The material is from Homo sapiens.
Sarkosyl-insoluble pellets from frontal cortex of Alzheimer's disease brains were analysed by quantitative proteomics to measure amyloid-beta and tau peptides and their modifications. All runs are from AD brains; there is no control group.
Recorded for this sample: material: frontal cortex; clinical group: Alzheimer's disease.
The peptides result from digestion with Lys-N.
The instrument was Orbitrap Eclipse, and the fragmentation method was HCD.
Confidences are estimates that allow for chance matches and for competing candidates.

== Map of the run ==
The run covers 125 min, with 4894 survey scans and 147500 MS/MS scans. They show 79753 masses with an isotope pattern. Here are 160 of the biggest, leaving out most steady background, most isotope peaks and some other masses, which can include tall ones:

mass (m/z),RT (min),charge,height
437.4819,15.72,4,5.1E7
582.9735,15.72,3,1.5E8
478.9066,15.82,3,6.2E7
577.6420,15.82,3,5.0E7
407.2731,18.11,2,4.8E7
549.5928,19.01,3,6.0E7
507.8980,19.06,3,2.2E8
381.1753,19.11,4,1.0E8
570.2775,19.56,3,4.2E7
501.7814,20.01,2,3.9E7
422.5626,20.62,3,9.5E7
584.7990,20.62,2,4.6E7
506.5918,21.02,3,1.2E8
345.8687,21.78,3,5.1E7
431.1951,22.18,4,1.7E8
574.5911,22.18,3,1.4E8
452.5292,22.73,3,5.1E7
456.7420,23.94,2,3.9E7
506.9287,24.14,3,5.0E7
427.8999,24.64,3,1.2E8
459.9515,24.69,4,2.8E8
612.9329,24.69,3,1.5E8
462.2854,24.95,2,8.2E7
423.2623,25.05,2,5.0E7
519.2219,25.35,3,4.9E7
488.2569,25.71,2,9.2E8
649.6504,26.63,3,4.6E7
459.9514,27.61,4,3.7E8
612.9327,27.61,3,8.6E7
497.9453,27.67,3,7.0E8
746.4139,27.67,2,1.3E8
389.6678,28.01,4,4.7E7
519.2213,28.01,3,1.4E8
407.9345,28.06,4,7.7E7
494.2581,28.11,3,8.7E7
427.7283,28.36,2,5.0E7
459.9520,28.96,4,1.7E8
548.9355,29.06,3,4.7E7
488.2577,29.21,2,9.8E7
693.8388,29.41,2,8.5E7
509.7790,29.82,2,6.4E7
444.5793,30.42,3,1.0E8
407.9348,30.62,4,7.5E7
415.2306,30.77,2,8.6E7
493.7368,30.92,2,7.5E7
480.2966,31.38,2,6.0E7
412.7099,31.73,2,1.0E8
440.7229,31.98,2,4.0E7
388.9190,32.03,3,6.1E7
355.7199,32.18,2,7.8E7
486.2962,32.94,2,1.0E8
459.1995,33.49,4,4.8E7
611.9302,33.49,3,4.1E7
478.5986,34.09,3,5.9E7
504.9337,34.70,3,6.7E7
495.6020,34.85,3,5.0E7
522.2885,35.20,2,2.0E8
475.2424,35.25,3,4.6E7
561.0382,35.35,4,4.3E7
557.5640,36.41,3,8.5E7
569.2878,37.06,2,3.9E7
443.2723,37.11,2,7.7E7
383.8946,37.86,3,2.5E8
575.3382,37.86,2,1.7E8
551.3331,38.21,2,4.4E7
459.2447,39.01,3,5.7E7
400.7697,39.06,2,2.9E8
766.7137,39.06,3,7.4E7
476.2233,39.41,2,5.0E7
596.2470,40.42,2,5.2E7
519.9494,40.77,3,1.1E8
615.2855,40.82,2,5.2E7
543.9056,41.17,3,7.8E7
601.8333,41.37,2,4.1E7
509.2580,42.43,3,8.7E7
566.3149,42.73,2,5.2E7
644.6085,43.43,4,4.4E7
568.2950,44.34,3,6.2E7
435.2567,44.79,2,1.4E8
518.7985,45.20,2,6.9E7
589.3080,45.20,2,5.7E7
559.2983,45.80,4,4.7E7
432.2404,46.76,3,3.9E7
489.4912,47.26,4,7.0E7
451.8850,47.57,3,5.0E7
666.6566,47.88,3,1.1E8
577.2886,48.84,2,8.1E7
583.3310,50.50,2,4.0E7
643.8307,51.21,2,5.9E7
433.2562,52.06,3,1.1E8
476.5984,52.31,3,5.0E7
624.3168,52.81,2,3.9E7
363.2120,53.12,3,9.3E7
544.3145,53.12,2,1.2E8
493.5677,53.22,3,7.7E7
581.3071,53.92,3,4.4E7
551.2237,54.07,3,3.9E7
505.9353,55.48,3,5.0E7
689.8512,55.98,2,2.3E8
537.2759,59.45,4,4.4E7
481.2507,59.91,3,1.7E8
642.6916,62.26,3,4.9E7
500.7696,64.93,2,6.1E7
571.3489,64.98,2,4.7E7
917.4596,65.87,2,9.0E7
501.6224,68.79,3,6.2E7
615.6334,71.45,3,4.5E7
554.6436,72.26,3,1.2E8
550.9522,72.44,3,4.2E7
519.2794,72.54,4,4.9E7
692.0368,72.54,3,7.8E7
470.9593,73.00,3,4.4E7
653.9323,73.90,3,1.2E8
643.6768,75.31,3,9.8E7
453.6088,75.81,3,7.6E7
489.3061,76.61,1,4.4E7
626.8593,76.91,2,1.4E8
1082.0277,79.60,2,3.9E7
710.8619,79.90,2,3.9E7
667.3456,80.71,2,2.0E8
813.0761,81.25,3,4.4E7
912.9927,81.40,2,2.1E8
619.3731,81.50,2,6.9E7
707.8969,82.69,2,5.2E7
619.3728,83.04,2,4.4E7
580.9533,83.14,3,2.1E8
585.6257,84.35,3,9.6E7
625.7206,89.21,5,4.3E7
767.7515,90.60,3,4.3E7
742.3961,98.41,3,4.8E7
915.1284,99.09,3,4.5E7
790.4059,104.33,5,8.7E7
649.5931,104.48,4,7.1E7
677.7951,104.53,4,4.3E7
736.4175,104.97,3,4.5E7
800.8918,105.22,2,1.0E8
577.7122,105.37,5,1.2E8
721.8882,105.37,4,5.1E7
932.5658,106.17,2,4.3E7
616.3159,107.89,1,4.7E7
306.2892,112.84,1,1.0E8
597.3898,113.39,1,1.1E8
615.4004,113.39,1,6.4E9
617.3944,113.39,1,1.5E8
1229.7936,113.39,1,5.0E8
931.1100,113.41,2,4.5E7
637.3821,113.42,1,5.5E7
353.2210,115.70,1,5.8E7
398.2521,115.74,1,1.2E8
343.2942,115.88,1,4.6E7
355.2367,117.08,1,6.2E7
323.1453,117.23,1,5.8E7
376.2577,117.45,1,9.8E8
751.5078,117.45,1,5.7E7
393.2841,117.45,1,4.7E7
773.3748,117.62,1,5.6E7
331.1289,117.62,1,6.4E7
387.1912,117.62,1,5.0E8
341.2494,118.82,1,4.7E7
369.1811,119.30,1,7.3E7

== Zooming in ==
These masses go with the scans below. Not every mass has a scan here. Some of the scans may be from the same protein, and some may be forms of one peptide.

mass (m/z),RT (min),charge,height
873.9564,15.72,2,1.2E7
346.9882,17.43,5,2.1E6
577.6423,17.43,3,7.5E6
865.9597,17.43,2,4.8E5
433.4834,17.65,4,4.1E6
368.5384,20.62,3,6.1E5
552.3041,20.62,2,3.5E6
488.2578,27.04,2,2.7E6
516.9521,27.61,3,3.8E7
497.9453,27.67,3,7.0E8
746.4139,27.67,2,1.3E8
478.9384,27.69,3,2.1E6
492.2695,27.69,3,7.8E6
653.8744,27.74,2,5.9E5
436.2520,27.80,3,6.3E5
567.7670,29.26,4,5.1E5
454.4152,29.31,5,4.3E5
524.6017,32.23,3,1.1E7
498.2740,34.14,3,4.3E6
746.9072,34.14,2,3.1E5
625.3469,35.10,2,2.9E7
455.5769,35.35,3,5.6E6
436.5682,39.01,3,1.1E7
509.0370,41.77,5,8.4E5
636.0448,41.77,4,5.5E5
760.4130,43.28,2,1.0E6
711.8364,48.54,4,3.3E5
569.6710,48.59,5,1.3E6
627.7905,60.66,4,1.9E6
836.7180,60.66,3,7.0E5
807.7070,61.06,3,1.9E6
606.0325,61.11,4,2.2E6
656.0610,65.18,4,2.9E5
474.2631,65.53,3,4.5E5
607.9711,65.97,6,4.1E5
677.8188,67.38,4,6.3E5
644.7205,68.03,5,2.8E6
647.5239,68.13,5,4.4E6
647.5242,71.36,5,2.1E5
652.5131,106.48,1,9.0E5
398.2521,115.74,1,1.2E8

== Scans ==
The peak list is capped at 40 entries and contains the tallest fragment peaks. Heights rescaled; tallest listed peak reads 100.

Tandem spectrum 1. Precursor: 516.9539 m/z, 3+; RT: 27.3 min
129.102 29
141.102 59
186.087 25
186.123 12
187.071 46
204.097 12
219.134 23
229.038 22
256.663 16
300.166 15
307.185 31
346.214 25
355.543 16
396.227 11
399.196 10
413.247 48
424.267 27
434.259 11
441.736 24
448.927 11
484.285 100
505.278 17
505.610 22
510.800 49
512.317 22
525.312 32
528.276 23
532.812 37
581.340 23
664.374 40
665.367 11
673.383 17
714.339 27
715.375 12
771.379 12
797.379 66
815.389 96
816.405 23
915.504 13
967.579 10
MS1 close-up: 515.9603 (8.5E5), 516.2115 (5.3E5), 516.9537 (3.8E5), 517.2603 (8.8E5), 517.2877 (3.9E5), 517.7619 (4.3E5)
Fragment matches:
mz,ion
204.10,y2+
186.12,b1+
300.17,b2+
413.25,b3+
512.32,b4+
256.66,b4++
307.19,b5++
484.29,b8++
532.81,b9++
581.34,b10++
673.38,b12++
186.09,y2-H2O+
187.07,y2-NH3+
396.23,b3-NH3+
664.37,b12-H2O++
Suggested sequence: (+57.02)-KNIVTPRTPPPSQG (prob. 50%); else K(+57.02)NIVTPRTPPPSQG (prob. 35%)
Localization is not certain.
Protein: Myelin basic protein (MBP, P02686)

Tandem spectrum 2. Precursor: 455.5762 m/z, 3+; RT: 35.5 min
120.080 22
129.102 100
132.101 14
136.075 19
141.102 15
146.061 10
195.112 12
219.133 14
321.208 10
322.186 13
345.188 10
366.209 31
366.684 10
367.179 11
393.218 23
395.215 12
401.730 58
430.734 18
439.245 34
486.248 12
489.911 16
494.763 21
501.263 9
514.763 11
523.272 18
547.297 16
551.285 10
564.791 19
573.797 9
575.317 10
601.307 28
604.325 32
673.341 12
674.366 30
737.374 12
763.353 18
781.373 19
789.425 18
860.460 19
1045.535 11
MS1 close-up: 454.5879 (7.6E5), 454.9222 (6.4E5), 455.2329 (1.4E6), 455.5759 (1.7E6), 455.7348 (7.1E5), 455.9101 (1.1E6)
Fragment matches:
mz,ion
219.13,y2+
789.43,b7+
395.22,b7++
860.46,b8+
430.73,b8++
494.76,b9++
1045.54,b10+
523.27,b10++
573.80,b11++
486.25,b9-NH3++
514.76,b10-NH3++
564.79,b11-H2O++
120.08,imm F
Suggested sequence: KGFK(+57.02)GVDAQGTLS (prob. 25%); else KGFKGVD(+57.02)AQGTLS (prob. 10%)
Localization is not certain.
Protein: Myelin basic protein (MBP, P02686), if the peptide is right

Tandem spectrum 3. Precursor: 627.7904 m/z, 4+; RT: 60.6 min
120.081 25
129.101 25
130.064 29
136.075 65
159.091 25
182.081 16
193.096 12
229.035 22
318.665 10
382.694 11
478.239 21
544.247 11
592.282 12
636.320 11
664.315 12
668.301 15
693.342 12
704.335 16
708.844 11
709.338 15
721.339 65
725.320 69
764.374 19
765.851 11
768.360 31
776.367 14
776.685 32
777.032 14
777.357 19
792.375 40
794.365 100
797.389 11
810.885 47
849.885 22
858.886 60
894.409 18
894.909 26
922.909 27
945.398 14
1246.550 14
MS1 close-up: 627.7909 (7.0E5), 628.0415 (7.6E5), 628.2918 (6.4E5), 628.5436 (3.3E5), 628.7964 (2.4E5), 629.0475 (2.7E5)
Fragment matches:
mz,ion
182.08,y1+
668.30,y6+
725.32,y7+
945.40,y9+
1246.55,y12+
765.85,y14++
794.37,y15++
858.89,y16++
894.41,y17++
922.91,y18++
478.24,b4+
664.32,b5+
721.34,b6+
792.38,b7+
708.84,b13++
810.89,b15++
776.37,b22+++
849.89,y16-H2O++
636.32,a5+
693.34,a6+
120.08,imm F
136.08,imm Y
159.09,imm W
894.91,y17++ iso1
Suggested sequence: SRFSWGAEGQRPGFGYGGRASDY (prob. 99%)
Protein: Myelin basic protein (MBP, P02686)

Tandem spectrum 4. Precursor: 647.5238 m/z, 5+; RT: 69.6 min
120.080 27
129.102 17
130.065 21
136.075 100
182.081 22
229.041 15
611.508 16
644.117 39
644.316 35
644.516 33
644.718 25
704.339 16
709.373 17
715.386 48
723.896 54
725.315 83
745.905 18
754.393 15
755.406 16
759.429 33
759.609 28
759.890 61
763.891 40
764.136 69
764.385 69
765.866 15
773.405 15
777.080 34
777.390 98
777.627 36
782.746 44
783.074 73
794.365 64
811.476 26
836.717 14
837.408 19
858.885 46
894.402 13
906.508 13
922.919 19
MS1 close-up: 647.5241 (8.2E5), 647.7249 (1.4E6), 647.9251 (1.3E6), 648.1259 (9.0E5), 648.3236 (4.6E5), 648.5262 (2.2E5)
Fragment matches:
mz,ion
182.08,y1+
725.32,y7+
765.87,y14++
794.37,y15++
858.89,y16++
894.40,y17++
922.92,y18++
723.90,b13++
759.43,b14++
782.75,b22+++
715.39,b13-NH3++
644.12,precursor-NH3^5
120.08,imm F
136.08,imm Y
644.32,precursor-NH3^5 iso1
644.52,precursor-NH3^5 iso2
644.72,precursor-NH3^5 iso3
783.07,b22+++ iso1
Suggested sequence: KGRGLSLSR(+14.02)FSWGAEGQRPGFGYGGRASDY (prob. 20%); else KGR(+14.02)GLSLSRFSWGAEGQRPGFGYGGRASDY (prob. 15%)
Localization is not certain.
Protein: Myelin basic protein (MBP, P02686), if the peptide is right

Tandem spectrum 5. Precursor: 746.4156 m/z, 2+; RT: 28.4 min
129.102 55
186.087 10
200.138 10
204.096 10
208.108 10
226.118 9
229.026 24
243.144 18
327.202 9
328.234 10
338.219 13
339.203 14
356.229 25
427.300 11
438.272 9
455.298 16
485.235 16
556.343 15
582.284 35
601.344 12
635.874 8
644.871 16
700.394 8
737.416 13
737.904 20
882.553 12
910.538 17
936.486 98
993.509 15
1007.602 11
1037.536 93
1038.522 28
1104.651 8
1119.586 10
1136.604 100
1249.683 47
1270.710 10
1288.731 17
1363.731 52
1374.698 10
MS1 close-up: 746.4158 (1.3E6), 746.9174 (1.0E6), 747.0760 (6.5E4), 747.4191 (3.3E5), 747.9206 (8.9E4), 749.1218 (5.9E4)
Fragment matches:
mz,ion
204.10,y2+
485.24,y5+
582.28,y6+
936.49,y9+
1037.54,y10+
1136.60,y11+
1249.68,y12+
1363.73,y13+
243.14,b2+
356.23,b3+
455.30,b4+
556.34,b5+
910.54,b8+
1007.60,b9+
1104.65,b10+
1288.73,b12+
644.87,b12++
186.09,y2-H2O+
1119.59,y11-NH3+
226.12,b2-NH3+
338.22,b3-H2O+
339.20,b3-NH3+
438.27,b4-NH3+
1270.71,b12-H2O+
700.39,b13-NH3++
328.23,a3+
427.30,a4+
882.55,a8+
737.42,precursor-H2O++
737.90,precursor-NH3++
327.20,internal NIV
Suggested sequence: KNIVTPRTPPPSQG (prob. 99%)
Protein: Myelin basic protein (MBP, P02686)

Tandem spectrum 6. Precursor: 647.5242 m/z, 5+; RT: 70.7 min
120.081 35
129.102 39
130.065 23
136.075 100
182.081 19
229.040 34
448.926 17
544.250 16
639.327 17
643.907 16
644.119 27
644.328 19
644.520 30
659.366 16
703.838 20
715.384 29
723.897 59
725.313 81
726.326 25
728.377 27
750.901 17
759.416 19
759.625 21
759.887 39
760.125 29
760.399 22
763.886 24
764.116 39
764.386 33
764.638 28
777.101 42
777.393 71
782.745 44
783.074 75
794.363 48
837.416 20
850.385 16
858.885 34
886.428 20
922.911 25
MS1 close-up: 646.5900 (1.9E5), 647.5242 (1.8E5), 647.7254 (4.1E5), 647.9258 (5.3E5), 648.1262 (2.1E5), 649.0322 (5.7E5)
Fragment matches:
mz,ion
182.08,y1+
725.31,y7+
794.36,y15++
858.89,y16++
922.91,y18++
723.90,b13++
759.42,b14++
782.75,b22+++
715.38,b13-NH3++
750.90,b14-NH3++
644.12,precursor-NH3^5
120.08,imm F
136.08,imm Y
783.07,b22+++ iso1
Suggested sequence: KGRGLSLSR(+14.02)FSWGAEGQRPGFGYGGRASDY (prob. 20%); else KGR(+14.02)GLSLSRFSWGAEGQRPGFGYGGRASDY (prob. 20%)
Localization is not certain.
Protein: Myelin basic protein (MBP, P02686), if the peptide is right

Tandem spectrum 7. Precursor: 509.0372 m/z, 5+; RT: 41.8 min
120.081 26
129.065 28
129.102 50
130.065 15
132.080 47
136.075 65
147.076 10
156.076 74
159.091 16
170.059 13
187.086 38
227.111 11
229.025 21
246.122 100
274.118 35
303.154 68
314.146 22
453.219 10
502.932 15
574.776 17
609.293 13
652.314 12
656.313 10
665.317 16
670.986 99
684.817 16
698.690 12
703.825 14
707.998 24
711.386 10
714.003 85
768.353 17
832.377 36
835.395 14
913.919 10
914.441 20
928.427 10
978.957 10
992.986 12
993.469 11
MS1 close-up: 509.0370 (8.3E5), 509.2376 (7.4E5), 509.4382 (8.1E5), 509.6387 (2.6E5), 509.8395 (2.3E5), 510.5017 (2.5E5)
Fragment matches:
mz,ion
156.08,y1+
227.11,y2+
314.15,y3+
303.15,y5++
574.78,y11++
656.31,y12++
684.82,y13++
835.40,y16++
609.29,y17+++
670.99,y19+++
714.00,y20+++
274.12,b2+
832.38,b16++
246.12,a2+
129.07,internal GA
120.08,imm F
136.08,imm Y
159.09,imm W
Suggested sequence: SWGAEGQRPGFGYGGRASDYKSAH (prob. 99%)
Protein: Myelin basic protein (MBP, P02686)

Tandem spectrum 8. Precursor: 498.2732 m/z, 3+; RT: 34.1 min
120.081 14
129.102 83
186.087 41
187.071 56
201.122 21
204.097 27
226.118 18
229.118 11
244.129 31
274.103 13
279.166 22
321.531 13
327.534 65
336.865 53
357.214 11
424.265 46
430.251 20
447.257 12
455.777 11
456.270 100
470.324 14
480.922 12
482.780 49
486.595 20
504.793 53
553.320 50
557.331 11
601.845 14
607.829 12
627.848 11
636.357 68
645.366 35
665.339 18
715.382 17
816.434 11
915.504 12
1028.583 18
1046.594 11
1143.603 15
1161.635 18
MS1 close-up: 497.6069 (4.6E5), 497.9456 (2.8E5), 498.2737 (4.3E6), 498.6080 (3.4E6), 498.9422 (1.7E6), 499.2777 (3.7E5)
Compared with scan 5, this peptide measures about 0.98 Da heavier. The peaks in common include scan 5's y2+. Shifted by that mass, divided by the ion's charge: that scan's b2+ to 244.13, b3+ to 357.21, b5+ to 557.33, b12++ to 645.37.
Fragment matches:
mz,ion
204.10,y2+
244.13,b2+
357.21,b3+
557.33,b5+
279.17,b5++
456.27,b8++
504.79,b9++
553.32,b10++
601.85,b11++
645.37,b12++
186.09,y2-H2O+
187.07,y2-NH3+
274.10,y3-NH3+
226.12,b2-H2O+
447.26,b8-H2O++
636.36,b12-H2O++
201.12,internal VT
229.12,internal N(+0.98)I
Suggested sequence: KN(+0.98)IVTPRTPPPSQG (prob. 98%)
Protein: Myelin basic protein (MBP, P02686)

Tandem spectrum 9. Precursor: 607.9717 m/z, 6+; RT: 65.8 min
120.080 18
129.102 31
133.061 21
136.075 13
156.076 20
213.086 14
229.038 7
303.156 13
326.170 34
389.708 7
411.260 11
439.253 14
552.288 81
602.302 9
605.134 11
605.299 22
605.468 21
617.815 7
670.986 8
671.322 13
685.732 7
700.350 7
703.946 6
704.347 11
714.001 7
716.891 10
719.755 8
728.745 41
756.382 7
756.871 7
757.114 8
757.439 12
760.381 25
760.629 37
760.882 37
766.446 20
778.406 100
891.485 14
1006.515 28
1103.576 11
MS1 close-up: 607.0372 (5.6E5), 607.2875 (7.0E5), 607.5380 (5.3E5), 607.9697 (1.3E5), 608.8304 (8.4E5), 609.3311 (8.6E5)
Relative to scan 7, the neutral mass is about 1101.64 Da heavier. Recurring here: scan 7's y1+, y5++, y19+++ and y20+++.
Fragment matches:
mz,ion
156.08,y1+
605.30,y5+
303.16,y5++
670.99,y19+++
714.00,y20+++
716.89,b13++
605.13,precursor-NH3^6
120.08,imm F
136.08,imm Y
671.32,y19+++ iso1
Suggested sequence: KGRGLSLSRFSWGAEGQRPGFGYGGRASDYKSAH (prob. 60%)
Protein: Myelin basic protein (MBP, P02686), if the peptide is right

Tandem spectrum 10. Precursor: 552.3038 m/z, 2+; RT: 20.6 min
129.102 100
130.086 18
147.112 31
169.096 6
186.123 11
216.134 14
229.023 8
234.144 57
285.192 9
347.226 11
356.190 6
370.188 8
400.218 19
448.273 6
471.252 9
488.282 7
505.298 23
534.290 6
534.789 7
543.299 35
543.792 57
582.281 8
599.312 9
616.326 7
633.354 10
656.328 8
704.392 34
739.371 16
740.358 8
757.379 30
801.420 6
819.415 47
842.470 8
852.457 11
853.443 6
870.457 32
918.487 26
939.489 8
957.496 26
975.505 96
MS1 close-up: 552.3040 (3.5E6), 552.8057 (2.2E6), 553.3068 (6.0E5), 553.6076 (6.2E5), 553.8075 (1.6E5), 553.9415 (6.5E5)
Fragment matches:
mz,ion
147.11,y1+
234.14,y2+
347.23,y3+
448.27,y4+
505.30,y5+
633.35,y6+
704.39,y7+
819.42,y8+
918.49,y9+
975.51,y10+
186.12,b2+
285.19,b3+
400.22,b4+
471.25,b5+
599.31,b6+
656.33,b7+
757.38,b8+
870.46,b9+
957.50,b10+
129.10,y1-H2O+
130.09,y1-NH3+
216.13,y2-H2O+
616.33,y6-NH3+
169.10,b2-NH3+
582.28,b6-NH3+
739.37,b8-H2O+
740.36,b8-NH3+
370.19,b8-H2O++
852.46,b9-H2O+
853.44,b9-NH3+
939.49,b10-H2O+
842.47,a9+
543.30,precursor-H2O++
543.79,precursor-NH3++
Suggested sequence: KGVDAQGTLSK (prob. 99%)
Protein: Myelin basic protein (MBP, P02686)

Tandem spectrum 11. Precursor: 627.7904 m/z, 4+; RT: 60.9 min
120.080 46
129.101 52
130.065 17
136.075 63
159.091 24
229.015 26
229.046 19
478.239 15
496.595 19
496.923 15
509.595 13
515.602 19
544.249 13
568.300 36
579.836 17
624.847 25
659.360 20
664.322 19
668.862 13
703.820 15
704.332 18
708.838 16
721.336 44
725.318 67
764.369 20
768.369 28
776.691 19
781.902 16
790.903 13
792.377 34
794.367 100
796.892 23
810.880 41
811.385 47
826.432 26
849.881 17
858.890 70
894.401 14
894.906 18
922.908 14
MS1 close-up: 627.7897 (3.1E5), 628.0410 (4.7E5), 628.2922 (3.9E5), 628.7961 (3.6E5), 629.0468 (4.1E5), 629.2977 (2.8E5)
The same precursor as scan 3 and at about the same time. Recurring here: scan 3's b7+, b13++, b15++, y7+, y15++, y16++, y17++ and y18++.
Fragment matches:
mz,ion
725.32,y7+
794.37,y15++
858.89,y16++
894.40,y17++
922.91,y18++
478.24,b4+
664.32,b5+
721.34,b6+
792.38,b7+
708.84,b13++
810.88,b15++
849.88,y16-H2O++
120.08,imm F
136.08,imm Y
159.09,imm W
811.39,b15++ iso1
894.91,y17++ iso1
Suggested sequence: SRFSWGAEGQRPGFGYGGRASDY (prob. 90%)
Protein: Myelin basic protein (MBP, P02686)

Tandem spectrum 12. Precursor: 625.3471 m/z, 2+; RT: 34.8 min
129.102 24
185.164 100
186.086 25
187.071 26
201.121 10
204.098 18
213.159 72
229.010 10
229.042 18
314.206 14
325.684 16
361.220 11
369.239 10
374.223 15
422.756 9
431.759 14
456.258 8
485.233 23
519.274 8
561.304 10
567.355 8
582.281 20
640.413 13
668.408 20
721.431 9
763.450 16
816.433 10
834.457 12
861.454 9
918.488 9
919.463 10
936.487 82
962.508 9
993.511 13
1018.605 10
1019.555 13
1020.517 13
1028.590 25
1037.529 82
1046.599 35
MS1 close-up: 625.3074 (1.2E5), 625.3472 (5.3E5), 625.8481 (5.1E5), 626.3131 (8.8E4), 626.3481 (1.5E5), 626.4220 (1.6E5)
Relative to scan 5, the neutral mass is about 242.14 Da lighter. Recurring here: scan 5's y2+, y5+, y6+, y9+ and y10+. Moved by the same mass: scan 5's b4+ to 213.16 (b2+ here), b5+ to 314.21 (b3+ here), b8+ to 668.41 (b6+ here), b12+ to 1046.60 (b10+ here).
Fragment matches:
mz,ion
204.10,y2+
485.23,y5+
582.28,y6+
936.49,y9+
1037.53,y10+
519.27,y10++
213.16,b2+
314.21,b3+
567.36,b5+
668.41,b6+
431.76,b8++
1046.60,b10+
186.09,y2-H2O+
187.07,y2-NH3+
918.49,y9-H2O+
919.46,y9-NH3+
1020.52,y10-NH3+
374.22,b7-H2O++
422.76,b8-H2O++
1028.59,b10-H2O+
185.16,a2+
640.41,a6+
1018.61,a10+
201.12,internal VT
456.26,internal TPRT
Suggested sequence: IVTPRTPPPSQG (prob. 99%)
Protein: Myelin basic protein (MBP, P02686)

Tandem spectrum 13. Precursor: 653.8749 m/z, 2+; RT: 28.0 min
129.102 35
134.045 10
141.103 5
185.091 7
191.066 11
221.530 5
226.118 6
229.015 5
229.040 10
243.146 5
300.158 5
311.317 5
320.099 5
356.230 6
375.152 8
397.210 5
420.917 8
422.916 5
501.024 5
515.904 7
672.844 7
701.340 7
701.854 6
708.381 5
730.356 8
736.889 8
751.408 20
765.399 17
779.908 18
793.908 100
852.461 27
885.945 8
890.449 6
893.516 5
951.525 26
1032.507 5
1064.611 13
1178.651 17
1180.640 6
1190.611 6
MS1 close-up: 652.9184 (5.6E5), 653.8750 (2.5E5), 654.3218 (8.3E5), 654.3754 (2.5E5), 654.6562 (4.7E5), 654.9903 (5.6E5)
Relative to scan 5, the neutral mass is about 185.08 Da lighter. The peaks in common include that scan's b2+ and b3+. Shifted by that mass: that scan's y5+ to 300.16 (y3+ here), y6+ to 397.21 (y4+ here), y9+ to 751.41 (y7+ here), y10+ to 852.46 (y8+ here), y11+ to 951.53 (y9+ here).
Fragment matches:
mz,ion
300.16,y3+
397.21,y4+
751.41,y7+
852.46,y8+
951.53,y9+
1064.61,y10+
1178.65,y11+
243.15,b2+
356.23,b3+
185.09,y2-H2O+
226.12,b2-NH3+
893.52,b8-NH3+
Suggested sequence: KNIVTPRTPPPS (prob. 99%)
Protein: Myelin basic protein (MBP, P02686)

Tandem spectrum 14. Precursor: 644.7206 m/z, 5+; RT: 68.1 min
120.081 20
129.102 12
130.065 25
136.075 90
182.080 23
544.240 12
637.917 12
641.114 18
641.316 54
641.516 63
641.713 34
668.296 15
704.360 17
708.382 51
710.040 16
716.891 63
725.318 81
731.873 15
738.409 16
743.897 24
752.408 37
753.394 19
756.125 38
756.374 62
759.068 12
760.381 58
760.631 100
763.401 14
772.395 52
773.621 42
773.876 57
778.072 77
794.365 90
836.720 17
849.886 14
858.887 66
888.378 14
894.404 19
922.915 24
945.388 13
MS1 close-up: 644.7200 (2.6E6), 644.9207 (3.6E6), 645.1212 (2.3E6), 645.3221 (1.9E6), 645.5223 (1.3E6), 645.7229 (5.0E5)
Compared with scan 3, this peptide measures about 711.43 Da heavier. Recurring here: that scan's y1+, y6+, y7+, y15++, y16++, y17++ and y18++.
Fragment matches:
mz,ion
182.08,y1+
668.30,y6+
725.32,y7+
888.38,y8+
794.37,y15++
858.89,y16++
894.40,y17++
922.92,y18++
836.72,y23+++
716.89,b13++
752.41,b14++
710.04,b20+++
759.07,b21+++
778.07,b22+++
849.89,y16-H2O++
708.38,b13-NH3++
743.90,b14-NH3++
641.11,precursor-H2O^5
641.32,precursor-NH3^5
120.08,imm F
136.08,imm Y
641.52,precursor-NH3^5 iso1
641.71,precursor-NH3^5 iso2
Suggested sequence: KGRGLSLSRFSWGAEGQRPGFGYGGRASDY (prob. 90%)
Protein: Myelin basic protein (MBP, P02686)

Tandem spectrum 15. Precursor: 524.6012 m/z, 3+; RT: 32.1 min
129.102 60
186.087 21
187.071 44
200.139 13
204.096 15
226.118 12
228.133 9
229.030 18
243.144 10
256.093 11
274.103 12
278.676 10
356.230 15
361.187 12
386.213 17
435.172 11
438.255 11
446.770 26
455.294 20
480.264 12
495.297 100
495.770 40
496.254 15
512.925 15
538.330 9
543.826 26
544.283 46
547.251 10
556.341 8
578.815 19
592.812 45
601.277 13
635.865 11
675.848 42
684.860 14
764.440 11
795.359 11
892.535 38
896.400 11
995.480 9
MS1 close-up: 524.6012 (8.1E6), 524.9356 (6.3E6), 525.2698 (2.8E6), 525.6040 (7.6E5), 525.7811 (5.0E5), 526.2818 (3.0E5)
Relative to scan 5, the neutral mass is about 79.97 Da heavier. Shared peaks include that scan's b2+, b3+, b4+, b5+ and y2+. Shifted by that mass, divided by the ion's charge: scan 5's b12++ to 684.86.
Fragment matches:
mz,ion
204.10,y2+
243.14,b2+
356.23,b3+
455.29,b4+
556.34,b5+
278.68,b5++
495.77,b8++
544.28,b9++
592.81,b10++
684.86,b12++
186.09,y2-H2O+
187.07,y2-NH3+
274.10,y3-NH3+
226.12,b2-NH3+
538.33,b5-H2O+
892.54,b8-H3PO4+
446.77,b8-H3PO4++
495.30,b9-H3PO4++
543.83,b10-H3PO4++
635.87,b12-H3PO4++
675.85,b12-H2O++
200.14,internal NI-CO
228.13,internal NI
435.17,internal PRT(+79.97)
Suggested sequence: KNIVTPRT(+79.97)PPPSQG (prob. 75%); else KNIVT(+79.97)PRTPPPSQG (prob. 20%)
Localization is not certain.
Protein: Myelin basic protein (MBP, P02686)

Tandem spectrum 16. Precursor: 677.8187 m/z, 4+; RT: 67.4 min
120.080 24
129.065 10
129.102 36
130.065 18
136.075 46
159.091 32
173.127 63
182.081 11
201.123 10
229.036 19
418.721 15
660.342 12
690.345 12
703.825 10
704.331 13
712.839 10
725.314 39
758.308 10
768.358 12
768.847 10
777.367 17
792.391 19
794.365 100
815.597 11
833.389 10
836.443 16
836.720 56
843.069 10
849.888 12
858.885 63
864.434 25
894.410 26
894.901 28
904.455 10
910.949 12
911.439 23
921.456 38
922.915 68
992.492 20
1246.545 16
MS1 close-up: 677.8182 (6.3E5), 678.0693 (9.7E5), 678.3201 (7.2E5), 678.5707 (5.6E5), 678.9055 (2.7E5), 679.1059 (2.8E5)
Relative to scan 3, this peptide measures about 200.11 Da heavier. Shared peaks include that scan's y1+, y7+, y12+, y15++, y16++, y17++ and y18++. Moved by the same mass, divided by the ion's charge: scan 3's b5+ to 864.43 (b7+ here), b6+ to 921.46 (b8+ here), b7+ to 992.49 (b9+ here), b15++ to 910.95 (b17++ here), b22+++ to 843.07 (b24+++ here).
Fragment matches:
mz,ion
182.08,y1+
725.31,y7+
1246.55,y12+
794.37,y15++
858.89,y16++
894.41,y17++
922.92,y18++
836.72,y23+++
201.12,b2+
864.43,b7+
921.46,b8+
992.49,b9+
910.95,b17++
843.07,b24+++
849.89,y16-H2O++
660.34,b6-H2O+
173.13,a2+
836.44,a7+
129.07,internal GA
120.08,imm F
136.08,imm Y
159.09,imm W
Suggested sequence: SLSRFSWGAEGQRPGFGYGGRASDY (prob. 90%)
Protein: Myelin basic protein (MBP, P02686)

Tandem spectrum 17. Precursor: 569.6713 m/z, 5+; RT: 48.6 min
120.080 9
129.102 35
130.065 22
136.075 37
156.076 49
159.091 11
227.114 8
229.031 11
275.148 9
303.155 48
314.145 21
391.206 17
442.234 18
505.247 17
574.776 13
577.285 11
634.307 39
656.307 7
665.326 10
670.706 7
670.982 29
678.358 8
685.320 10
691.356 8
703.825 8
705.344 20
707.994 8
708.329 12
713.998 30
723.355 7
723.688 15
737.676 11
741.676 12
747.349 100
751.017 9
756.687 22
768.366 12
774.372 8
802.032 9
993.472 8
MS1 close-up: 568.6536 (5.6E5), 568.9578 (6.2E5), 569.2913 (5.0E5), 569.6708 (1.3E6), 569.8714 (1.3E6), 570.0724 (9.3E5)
Against scan 7, this peptide measures about 303.17 Da heavier. Recurring here: that scan's y1+, y2+, y3+, y5++, y11++, y12++, y19+++ and y20+++. Moved by the same mass: scan 7's b2+ to 577.29 (b4+ here).
Fragment matches:
mz,ion
156.08,y1+
227.11,y2+
314.15,y3+
442.23,y4+
303.16,y5++
574.78,y11++
656.31,y12++
670.98,y19+++
714.00,y20+++
737.68,y21+++
756.69,y22+++
391.21,b3+
577.29,b4+
634.31,b5+
705.34,b6+
665.33,b12++
747.35,b21+++
120.08,imm F
136.08,imm Y
159.09,imm W
Suggested sequence: RFSWGAEGQRPGFGYGGRASDYKSAH (prob. 99%)
Protein: Myelin basic protein (MBP, P02686)

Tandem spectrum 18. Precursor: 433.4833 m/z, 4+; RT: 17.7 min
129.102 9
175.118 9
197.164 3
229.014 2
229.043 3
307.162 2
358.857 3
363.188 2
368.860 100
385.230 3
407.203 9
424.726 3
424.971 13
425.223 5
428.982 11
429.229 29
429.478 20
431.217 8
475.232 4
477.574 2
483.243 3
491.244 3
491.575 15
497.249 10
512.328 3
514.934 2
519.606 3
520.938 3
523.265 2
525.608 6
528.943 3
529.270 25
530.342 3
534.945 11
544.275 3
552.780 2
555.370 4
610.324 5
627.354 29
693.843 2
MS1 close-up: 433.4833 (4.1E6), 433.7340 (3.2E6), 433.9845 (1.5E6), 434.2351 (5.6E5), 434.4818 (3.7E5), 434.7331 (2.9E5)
Fragment matches:
mz,ion
175.12,y1+
431.22,y8++
552.78,y10++
368.86,y10+++
407.20,y11+++
497.25,y14+++
534.95,y15+++
512.33,b5+
627.35,b6+
519.61,b15+++
385.23,y3-NH3+
307.16,y5-NH3++
544.28,y10-NH3++
610.32,b6-NH3+
428.98,precursor-H2O++++
429.23,precursor-NH3++++
429.48,precursor-NH3++++ iso1
Suggested sequence: KLGGRDSRSGSPMARR (prob. 90%)
Protein: Myelin basic protein (MBP, P02686)

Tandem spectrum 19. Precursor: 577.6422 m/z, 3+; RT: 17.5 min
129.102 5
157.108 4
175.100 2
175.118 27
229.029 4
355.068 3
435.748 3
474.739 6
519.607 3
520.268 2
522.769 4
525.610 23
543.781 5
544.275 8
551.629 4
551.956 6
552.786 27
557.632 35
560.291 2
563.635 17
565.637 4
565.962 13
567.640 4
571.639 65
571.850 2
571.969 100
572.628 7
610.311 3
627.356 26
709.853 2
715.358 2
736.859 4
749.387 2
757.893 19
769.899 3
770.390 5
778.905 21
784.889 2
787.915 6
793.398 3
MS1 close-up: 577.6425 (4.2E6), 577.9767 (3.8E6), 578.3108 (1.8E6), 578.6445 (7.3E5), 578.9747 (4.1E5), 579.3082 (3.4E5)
Same neutral mass as scan 18, at another charge and at about the same time. The peaks in common include that scan's b6+, y1+ and y10++.
Fragment matches:
mz,ion
175.12,y1+
552.79,y10++
627.36,b6+
435.75,b8++
778.91,b15++
157.11,y1-H2O+
543.78,y10-H2O++
544.28,y10-NH3++
736.86,y14-NH3++
793.40,y15-NH3++
769.90,b15-H2O++
770.39,b15-NH3++
571.64,precursor-H2O+++
571.97,precursor-NH3+++
Suggested sequence: KLGGRDSRSGSPMARR (prob. 90%)
Protein: Myelin basic protein (MBP, P02686)

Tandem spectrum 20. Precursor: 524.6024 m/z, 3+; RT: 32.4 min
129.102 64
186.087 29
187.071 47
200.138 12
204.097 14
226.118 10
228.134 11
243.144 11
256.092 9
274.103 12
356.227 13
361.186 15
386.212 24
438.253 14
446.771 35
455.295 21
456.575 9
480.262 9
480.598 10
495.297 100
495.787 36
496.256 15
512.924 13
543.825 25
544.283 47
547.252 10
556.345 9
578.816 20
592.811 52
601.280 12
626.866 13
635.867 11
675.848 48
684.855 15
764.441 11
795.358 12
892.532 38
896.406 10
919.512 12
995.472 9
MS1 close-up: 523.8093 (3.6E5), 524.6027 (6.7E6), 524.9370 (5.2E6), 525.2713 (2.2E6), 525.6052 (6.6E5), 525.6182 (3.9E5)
Against scan 5, this peptide measures about 79.97 Da heavier. The peaks in common include that scan's b2+, b3+, b4+, b5+ and y2+. Shifted by that mass, divided by the ion's charge: that scan's b12++ to 684.86.
Fragment matches:
mz,ion
204.10,y2+
243.14,b2+
356.23,b3+
455.30,b4+
556.35,b5+
544.28,b9++
592.81,b10++
684.86,b12++
186.09,y2-H2O+
187.07,y2-NH3+
274.10,y3-NH3+
226.12,b2-NH3+
892.53,b8-H3PO4+
446.77,b8-H3PO4++
495.30,b9-H3PO4++
543.83,b10-H3PO4++
635.87,b12-H3PO4++
675.85,b12-H2O++
200.14,internal NI-CO
228.13,internal NI
Suggested sequence: KNIVTPRT(+79.97)PPPSQG (prob. 70%); else KNIVT(+79.97)PRTPPPSQG (prob. 25%)
Localization is not certain.
Protein: Myelin basic protein (MBP, P02686)

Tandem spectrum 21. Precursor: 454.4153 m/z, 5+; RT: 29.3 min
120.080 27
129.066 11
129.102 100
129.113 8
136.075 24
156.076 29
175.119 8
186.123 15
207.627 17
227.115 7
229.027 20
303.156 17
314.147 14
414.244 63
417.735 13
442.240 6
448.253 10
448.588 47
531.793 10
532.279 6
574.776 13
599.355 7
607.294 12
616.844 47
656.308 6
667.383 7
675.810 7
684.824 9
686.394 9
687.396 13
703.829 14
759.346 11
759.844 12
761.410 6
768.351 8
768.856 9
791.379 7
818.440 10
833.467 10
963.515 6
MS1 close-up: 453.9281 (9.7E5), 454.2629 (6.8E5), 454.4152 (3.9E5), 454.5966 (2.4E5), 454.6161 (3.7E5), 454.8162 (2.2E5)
Relative to scan 7, the neutral mass is about 273.11 Da lighter. Recurring here: scan 7's y1+, y2+, y3+, y5++, y11++, y12++ and y13++.
Fragment matches:
mz,ion
156.08,y1+
227.12,y2+
314.15,y3+
442.24,y4+
303.16,y5++
574.78,y11++
656.31,y12++
684.82,y13++
129.07,b2+
675.81,y13-H2O++
120.08,imm F
129.11,imm R
136.08,imm Y
Suggested sequence: GAEGQRPGFGYGGRASDYKSAH (prob. 90%)
Protein: Myelin basic protein (MBP, P02686)

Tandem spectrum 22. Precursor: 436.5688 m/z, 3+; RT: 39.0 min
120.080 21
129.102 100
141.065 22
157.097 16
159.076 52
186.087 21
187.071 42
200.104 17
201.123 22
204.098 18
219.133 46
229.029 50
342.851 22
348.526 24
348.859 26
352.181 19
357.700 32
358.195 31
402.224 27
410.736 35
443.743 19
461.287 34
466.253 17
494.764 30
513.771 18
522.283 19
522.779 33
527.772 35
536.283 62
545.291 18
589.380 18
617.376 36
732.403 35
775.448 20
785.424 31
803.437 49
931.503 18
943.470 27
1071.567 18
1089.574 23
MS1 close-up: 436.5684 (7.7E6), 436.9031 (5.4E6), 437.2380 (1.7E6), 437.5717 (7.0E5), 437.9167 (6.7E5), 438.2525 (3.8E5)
Fragment matches:
mz,ion
219.13,y2+
461.29,b4+
617.38,b6+
732.40,b7+
803.44,b8+
402.22,b8++
931.50,b9+
466.25,b9++
494.76,b10++
1089.57,b11+
545.29,b11++
201.12,y2-H2O+
357.70,b7-H2O++
358.20,b7-NH3++
785.42,b8-H2O+
1071.57,b11-H2O+
536.28,b11-H2O++
589.38,a6+
775.45,a8+
129.10,internal GV-CO
141.07,internal GT-H2O
157.10,internal GV
159.08,internal GT
186.09,internal QG
187.07,internal DA
200.10,internal AQ
120.08,imm F
Suggested sequence: KGFKGVDAQGTLS (prob. 99%)
Protein: Myelin basic protein (MBP, P02686)

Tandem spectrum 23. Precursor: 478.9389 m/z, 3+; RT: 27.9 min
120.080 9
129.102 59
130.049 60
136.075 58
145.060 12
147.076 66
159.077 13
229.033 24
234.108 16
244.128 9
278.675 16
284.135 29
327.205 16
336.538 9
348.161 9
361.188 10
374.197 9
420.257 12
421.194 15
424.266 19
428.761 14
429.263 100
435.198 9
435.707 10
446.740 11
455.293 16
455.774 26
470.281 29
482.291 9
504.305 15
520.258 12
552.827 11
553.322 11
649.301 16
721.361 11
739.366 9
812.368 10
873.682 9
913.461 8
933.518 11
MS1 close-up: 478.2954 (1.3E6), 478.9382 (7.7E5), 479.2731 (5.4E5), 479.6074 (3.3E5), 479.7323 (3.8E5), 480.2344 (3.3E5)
Fragment matches:
mz,ion
147.08,y1+
234.11,y2+
455.29,b4+
278.68,b5++
327.21,b6++
455.77,b8++
504.31,b9++
552.83,b10++
130.05,y1-NH3+
Suggested sequence: KNIVTPRTPPPSQ (prob. 99%)
Protein: Myelin basic protein (MBP, P02686)

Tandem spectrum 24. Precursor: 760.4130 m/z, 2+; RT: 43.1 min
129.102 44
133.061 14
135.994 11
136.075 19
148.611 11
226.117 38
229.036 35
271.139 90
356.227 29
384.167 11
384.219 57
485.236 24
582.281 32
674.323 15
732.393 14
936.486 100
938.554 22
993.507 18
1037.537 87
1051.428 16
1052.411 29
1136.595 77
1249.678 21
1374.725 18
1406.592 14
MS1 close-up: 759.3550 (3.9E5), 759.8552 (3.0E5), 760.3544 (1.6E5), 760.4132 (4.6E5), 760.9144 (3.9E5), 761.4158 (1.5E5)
Fragment matches:
mz,ion
485.24,y5+
582.28,y6+
936.49,y9+
1037.54,y10+
1136.60,y11+
1249.68,y12+
271.14,b2+
384.22,b3+
938.55,b8+
129.10,a1+
356.23,a3+
Suggested sequence: (+27.99)-KNIVTPRTPPPSQG (prob. 30%)
Protein: Myelin basic protein (MBP, P02686), if the peptide is right

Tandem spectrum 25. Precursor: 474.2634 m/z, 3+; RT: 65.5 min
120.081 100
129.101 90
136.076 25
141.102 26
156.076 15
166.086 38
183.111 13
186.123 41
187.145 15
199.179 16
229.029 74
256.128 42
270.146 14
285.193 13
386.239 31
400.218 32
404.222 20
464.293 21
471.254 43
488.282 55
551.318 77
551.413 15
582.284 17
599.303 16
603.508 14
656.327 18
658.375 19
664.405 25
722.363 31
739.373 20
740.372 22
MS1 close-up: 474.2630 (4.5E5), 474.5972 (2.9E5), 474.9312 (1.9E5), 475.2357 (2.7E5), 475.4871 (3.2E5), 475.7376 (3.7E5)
Against scan 10, the neutral mass is about 317.18 Da heavier. Shared peaks include that scan's b2+, b3+, b4+, b5+ and b7+. Moved by the same mass: that scan's y1+ to 464.29 (y3+ here), y2+ to 551.32 (y4+ here), y3+ to 664.41 (y5+ here).
Fragment matches:
mz,ion
166.09,y1+
464.29,y3+
551.32,y4+
664.41,y5+
186.12,b2+
285.19,b3+
400.22,b4+
471.25,b5+
656.33,b7+
582.28,b6-NH3+
739.37,b8-H2O+
386.24,internal LSK(+57.02)
120.08,imm F
Suggested sequence: KGVDAQGTLSK(+57.02)IF (prob. 70%)
Protein: Myelin basic protein (MBP, P02686), if the peptide is right

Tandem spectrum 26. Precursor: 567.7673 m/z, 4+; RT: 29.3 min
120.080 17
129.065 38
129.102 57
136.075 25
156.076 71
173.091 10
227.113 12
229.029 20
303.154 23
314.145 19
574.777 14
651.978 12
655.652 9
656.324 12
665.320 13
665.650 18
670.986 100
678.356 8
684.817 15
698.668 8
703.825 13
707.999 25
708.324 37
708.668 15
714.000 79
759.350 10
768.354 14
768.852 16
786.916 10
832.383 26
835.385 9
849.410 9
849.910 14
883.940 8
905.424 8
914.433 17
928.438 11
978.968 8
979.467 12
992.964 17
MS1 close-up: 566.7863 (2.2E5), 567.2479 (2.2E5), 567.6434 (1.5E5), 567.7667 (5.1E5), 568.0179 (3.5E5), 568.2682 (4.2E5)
The same neutral mass as scan 21, in a different charge state and at about the same time. Shared peaks include that scan's b2+, y1+, y2+, y3+, y5++, y11++ and y13++.
Fragment matches:
mz,ion
156.08,y1+
227.11,y2+
314.15,y3+
303.15,y5++
574.78,y11++
684.82,y13++
835.39,y16++
651.98,y18+++
670.99,y19+++
714.00,y20+++
129.07,b2+
832.38,b17++
120.08,imm F
136.08,imm Y
Suggested sequence: GAEGQRPGFGYGGRASDYKSAH (prob. 90%)
Protein: Myelin basic protein (MBP, P02686)

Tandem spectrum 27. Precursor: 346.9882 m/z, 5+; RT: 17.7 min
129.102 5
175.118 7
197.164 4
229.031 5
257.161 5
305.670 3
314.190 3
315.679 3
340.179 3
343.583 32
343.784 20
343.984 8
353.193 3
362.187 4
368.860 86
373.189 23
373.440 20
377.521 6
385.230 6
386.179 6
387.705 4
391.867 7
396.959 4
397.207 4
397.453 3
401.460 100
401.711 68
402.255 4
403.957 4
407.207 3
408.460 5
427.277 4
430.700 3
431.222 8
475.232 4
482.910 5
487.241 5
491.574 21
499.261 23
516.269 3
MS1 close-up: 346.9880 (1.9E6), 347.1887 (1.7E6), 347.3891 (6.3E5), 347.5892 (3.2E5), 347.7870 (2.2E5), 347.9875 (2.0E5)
Same neutral mass as scan 18, in a different charge state and at about the same time. Recurring here: that scan's y1+, y8++, y10+++ and y11+++.
Fragment matches:
mz,ion
175.12,y1+
402.26,y3+
315.68,y5++
387.71,y7++
431.22,y8++
368.86,y10+++
407.21,y11+++
314.19,y2-NH3+
385.23,y3-NH3+
516.27,y4-NH3+
305.67,b6-NH3++
499.26,b10-NH3++
343.58,precursor-NH3^5
386.18,internal GGRD
343.78,precursor-NH3^5 iso1
343.98,precursor-NH3^5 iso2
Suggested sequence: KLGGRDSRSGSPMARR (prob. 90%)
Protein: Myelin basic protein (MBP, P02686)

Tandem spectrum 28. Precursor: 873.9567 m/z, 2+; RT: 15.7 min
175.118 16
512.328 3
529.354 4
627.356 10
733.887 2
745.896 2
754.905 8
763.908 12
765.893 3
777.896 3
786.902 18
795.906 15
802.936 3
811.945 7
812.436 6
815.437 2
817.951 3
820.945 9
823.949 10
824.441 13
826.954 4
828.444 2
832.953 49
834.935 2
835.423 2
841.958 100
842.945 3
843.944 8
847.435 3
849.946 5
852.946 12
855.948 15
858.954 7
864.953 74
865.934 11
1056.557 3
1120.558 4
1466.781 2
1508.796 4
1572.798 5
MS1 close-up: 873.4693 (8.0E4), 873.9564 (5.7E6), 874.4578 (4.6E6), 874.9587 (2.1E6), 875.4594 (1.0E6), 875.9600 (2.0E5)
Compared with scan 19, this peptide measures about 15.99 Da heavier. Recurring here: that scan's b6+ and y1+. Shifted by that mass, divided by the ion's charge: scan 19's b15++ to 786.90.
Fragment matches:
mz,ion
175.12,y1+
1120.56,y10+
512.33,b5+
627.36,b6+
1572.80,b15+
786.90,b15++
1056.56,y10-CH4SO+
1508.80,b15-CH4SO+
777.90,b15-H2O++
841.96,precursor-CH4SO++
864.95,precursor-H2O++
Suggested sequence: KLGGRDSRSGSPM(+15.99)ARR (prob. 60%)
Protein: Myelin basic protein (MBP, P02686), if the peptide is right

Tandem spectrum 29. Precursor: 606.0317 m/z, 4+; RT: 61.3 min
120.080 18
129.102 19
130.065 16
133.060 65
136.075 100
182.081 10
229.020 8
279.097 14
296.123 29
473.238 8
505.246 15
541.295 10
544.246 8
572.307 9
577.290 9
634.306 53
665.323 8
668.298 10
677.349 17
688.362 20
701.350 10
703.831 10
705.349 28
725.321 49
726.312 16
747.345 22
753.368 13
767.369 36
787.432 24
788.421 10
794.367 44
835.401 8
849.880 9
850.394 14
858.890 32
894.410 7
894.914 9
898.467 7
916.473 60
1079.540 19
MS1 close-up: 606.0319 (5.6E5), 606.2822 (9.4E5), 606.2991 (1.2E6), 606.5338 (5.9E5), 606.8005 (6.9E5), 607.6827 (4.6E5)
Relative to scan 3, this peptide measures about 87.03 Da lighter. The peaks in common include scan 3's y1+, y6+, y7+, y15++, y16++ and y17++. Shifted by that mass, divided by the ion's charge: that scan's b5+ to 577.29 (b4+ here), b6+ to 634.31 (b5+ here), b7+ to 705.35 (b6+ here), b13++ to 665.32 (b12++ here), b15++ to 767.37 (b14++ here).
Fragment matches:
mz,ion
182.08,y1+
668.30,y6+
725.32,y7+
794.37,y15++
858.89,y16++
894.41,y17++
577.29,b4+
634.31,b5+
705.35,b6+
665.32,b12++
767.37,b14++
747.35,b21+++
279.10,y2-H2O+
849.88,y16-H2O++
677.35,a6+
120.08,imm F
136.08,imm Y
894.91,y17++ iso1
Suggested sequence: RFSWGAEGQRPGFGYGGRASDY (prob. 90%)
Protein: Myelin basic protein (MBP, P02686)

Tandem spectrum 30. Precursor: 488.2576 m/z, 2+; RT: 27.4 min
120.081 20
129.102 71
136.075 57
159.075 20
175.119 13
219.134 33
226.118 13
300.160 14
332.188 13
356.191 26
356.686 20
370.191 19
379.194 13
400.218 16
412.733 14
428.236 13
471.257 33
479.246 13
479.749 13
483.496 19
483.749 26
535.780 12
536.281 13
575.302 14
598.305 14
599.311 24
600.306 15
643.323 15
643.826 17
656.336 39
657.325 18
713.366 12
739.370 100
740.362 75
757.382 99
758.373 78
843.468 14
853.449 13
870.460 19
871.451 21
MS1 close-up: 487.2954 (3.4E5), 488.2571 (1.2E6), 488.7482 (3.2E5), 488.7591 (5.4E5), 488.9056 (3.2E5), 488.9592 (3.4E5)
Against scan 10, the neutral mass is about 128.09 Da lighter. Recurring here: scan 10's b4+, b5+, b6+, b7+, b8+ and b9+. Shifted by that mass: scan 10's y3+ to 219.13 (y2+ here).
Fragment matches:
mz,ion
219.13,y2+
400.22,b4+
471.26,b5+
599.31,b6+
300.16,b6++
656.34,b7+
757.38,b8+
379.19,b8++
870.46,b9+
739.37,b8-H2O+
740.36,b8-NH3+
370.19,b8-H2O++
853.45,b9-NH3+
479.25,precursor-H2O++
479.75,precursor-NH3++
159.08,internal GT
Suggested sequence: KGVDAQGTLS (prob. 99%)
Protein: Myelin basic protein (MBP, P02686)

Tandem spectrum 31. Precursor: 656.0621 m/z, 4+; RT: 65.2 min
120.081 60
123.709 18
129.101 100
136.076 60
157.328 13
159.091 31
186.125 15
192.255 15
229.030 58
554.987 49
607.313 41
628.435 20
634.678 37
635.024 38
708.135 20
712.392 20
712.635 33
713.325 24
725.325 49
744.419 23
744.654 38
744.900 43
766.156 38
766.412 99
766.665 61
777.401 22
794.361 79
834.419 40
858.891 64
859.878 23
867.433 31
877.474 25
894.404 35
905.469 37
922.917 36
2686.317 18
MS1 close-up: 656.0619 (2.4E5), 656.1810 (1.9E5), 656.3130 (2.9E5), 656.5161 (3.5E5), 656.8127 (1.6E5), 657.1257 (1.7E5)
Compared with scan 16, the neutral mass is about 87.03 Da lighter. Recurring here: scan 16's y7+, y15++, y16++, y17++ and y18++. Shifted by that mass, divided by the ion's charge: that scan's b7+ to 777.40 (b6+ here), b8+ to 834.42 (b7+ here), b9+ to 905.47 (b8+ here), b17++ to 867.43 (b16++ here).
Fragment matches:
mz,ion
725.33,y7+
794.36,y15++
858.89,y16++
894.40,y17++
922.92,y18++
777.40,b6+
834.42,b7+
905.47,b8+
867.43,b16++
120.08,imm F
136.08,imm Y
159.09,imm W
Suggested sequence: LSRFSWGAEGQRPGFGYGGRASDY (prob. 90%)
Protein: Myelin basic protein (MBP, P02686)

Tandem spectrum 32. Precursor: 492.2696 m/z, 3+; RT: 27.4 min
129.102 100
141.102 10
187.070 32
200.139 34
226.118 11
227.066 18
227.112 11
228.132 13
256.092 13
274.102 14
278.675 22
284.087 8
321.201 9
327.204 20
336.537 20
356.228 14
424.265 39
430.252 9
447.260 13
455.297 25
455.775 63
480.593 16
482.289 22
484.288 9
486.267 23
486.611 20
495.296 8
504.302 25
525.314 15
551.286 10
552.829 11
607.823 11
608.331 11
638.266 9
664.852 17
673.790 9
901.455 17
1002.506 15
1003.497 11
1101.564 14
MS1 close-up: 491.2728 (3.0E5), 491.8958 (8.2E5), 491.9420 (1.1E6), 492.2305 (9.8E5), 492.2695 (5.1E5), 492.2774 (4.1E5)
Compared with scan 5, the neutral mass is about 17.03 Da lighter. Recurring here: scan 5's b3+ and b4+. Moved by the same mass: scan 5's y2+ to 187.07.
Fragment matches:
mz,ion
187.07,y2+
274.10,y3+
356.23,b3+
455.30,b4+
278.68,b5++
327.20,b6++
455.78,b8++
504.30,b9++
552.83,b10++
256.09,y3-H2O+
901.46,y9-H2O+
1101.56,y11-H2O+
551.29,y11-H2O++
607.82,y12-H2O++
664.85,y13-H2O++
226.12,b2-NH3+
447.26,b8-NH3++
495.30,b9-H2O++
486.27,precursor-H2O+++
200.14,internal NI-CO
228.13,internal NI
Suggested sequence: KNIVTPRTPPPSQ(-17.03)G (prob. 70%)
Protein: Myelin basic protein (MBP, P02686), if the peptide is right

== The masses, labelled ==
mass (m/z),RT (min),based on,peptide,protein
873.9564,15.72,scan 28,KLGGRDSRSGSPM(+15.99)ARR (uncertain),"MBP, if the peptide is right"
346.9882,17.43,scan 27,KLGGRDSRSGSPMARR,MBP
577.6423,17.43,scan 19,KLGGRDSRSGSPMARR,MBP
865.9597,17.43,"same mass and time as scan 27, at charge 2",KLGGRDSRSGSPMARR,MBP
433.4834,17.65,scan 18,KLGGRDSRSGSPMARR,MBP
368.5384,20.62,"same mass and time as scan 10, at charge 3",KGVDAQGTLSK,MBP
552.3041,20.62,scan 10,KGVDAQGTLSK,MBP
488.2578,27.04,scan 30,KGVDAQGTLS,MBP
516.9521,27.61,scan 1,(+57.02)-KNIVTPRTPPPSQG (site uncertain),MBP
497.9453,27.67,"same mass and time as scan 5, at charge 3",KNIVTPRTPPPSQG,MBP
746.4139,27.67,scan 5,KNIVTPRTPPPSQG,MBP
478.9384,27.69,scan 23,KNIVTPRTPPPSQ,MBP
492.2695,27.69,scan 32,KNIVTPRTPPPSQ(-17.03)G (uncertain),"MBP, if the peptide is right"
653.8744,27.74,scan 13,KNIVTPRTPPPS,MBP
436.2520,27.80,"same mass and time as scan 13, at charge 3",KNIVTPRTPPPS,MBP
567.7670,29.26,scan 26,GAEGQRPGFGYGGRASDYKSAH,MBP
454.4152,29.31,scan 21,GAEGQRPGFGYGGRASDYKSAH,MBP
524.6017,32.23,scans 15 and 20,KNIVTPRT(+79.97)PPPSQG (site uncertain),MBP
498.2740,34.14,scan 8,KN(+0.98)IVTPRTPPPSQG,MBP
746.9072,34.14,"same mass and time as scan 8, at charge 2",KN(+0.98)IVTPRTPPPSQG,MBP
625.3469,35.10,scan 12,IVTPRTPPPSQG,MBP
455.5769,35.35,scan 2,KGFK(+57.02)GVDAQGTLS (only a guess),"MBP, if the peptide is right"
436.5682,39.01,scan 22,KGFKGVDAQGTLS,MBP
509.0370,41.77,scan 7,SWGAEGQRPGFGYGGRASDYKSAH,MBP
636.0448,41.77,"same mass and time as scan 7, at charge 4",SWGAEGQRPGFGYGGRASDYKSAH,MBP
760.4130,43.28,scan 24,(+27.99)-KNIVTPRTPPPSQG (only a guess),"MBP, if the peptide is right"
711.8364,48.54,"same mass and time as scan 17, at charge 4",RFSWGAEGQRPGFGYGGRASDYKSAH,MBP
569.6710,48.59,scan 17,RFSWGAEGQRPGFGYGGRASDYKSAH,MBP
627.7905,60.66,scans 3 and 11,SRFSWGAEGQRPGFGYGGRASDY,MBP
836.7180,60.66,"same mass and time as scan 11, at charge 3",SRFSWGAEGQRPGFGYGGRASDY,MBP
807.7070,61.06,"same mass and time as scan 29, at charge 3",RFSWGAEGQRPGFGYGGRASDY,MBP
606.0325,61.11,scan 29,RFSWGAEGQRPGFGYGGRASDY,MBP
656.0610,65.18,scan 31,LSRFSWGAEGQRPGFGYGGRASDY,MBP
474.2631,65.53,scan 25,KGVDAQGTLSK(+57.02)IF (uncertain),"MBP, if the peptide is right"
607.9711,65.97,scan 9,KGRGLSLSRFSWGAEGQRPGFGYGGRASDYKSAH (uncertain),"MBP, if the peptide is right"
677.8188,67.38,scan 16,SLSRFSWGAEGQRPGFGYGGRASDY,MBP
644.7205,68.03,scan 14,KGRGLSLSRFSWGAEGQRPGFGYGGRASDY,MBP
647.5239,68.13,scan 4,KGRGLSLSR(+14.02)FSWGAEGQRPGFGYGGRASDY (only a guess),"MBP, if the peptide is right"
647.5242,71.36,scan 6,KGRGLSLSR(+14.02)FSWGAEGQRPGFGYGGRASDY (only a guess),"MBP, if the peptide is right"
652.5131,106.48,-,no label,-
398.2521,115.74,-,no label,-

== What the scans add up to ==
- Scans 1, 3, 5, 7, 8, 10, 11, 12, 13, 14, 15, 16, 17, 18, 19, 20, 21, 22, 23, 26, 27, 29, 30 and 31: 16 peptides of Myelin basic protein (MBP, P02686). These scans cover residues 225-286 and 289-304 of its 304 residues. Scans 2, 4, 6, 9, 24, 25, 28 and 32 may belong here too.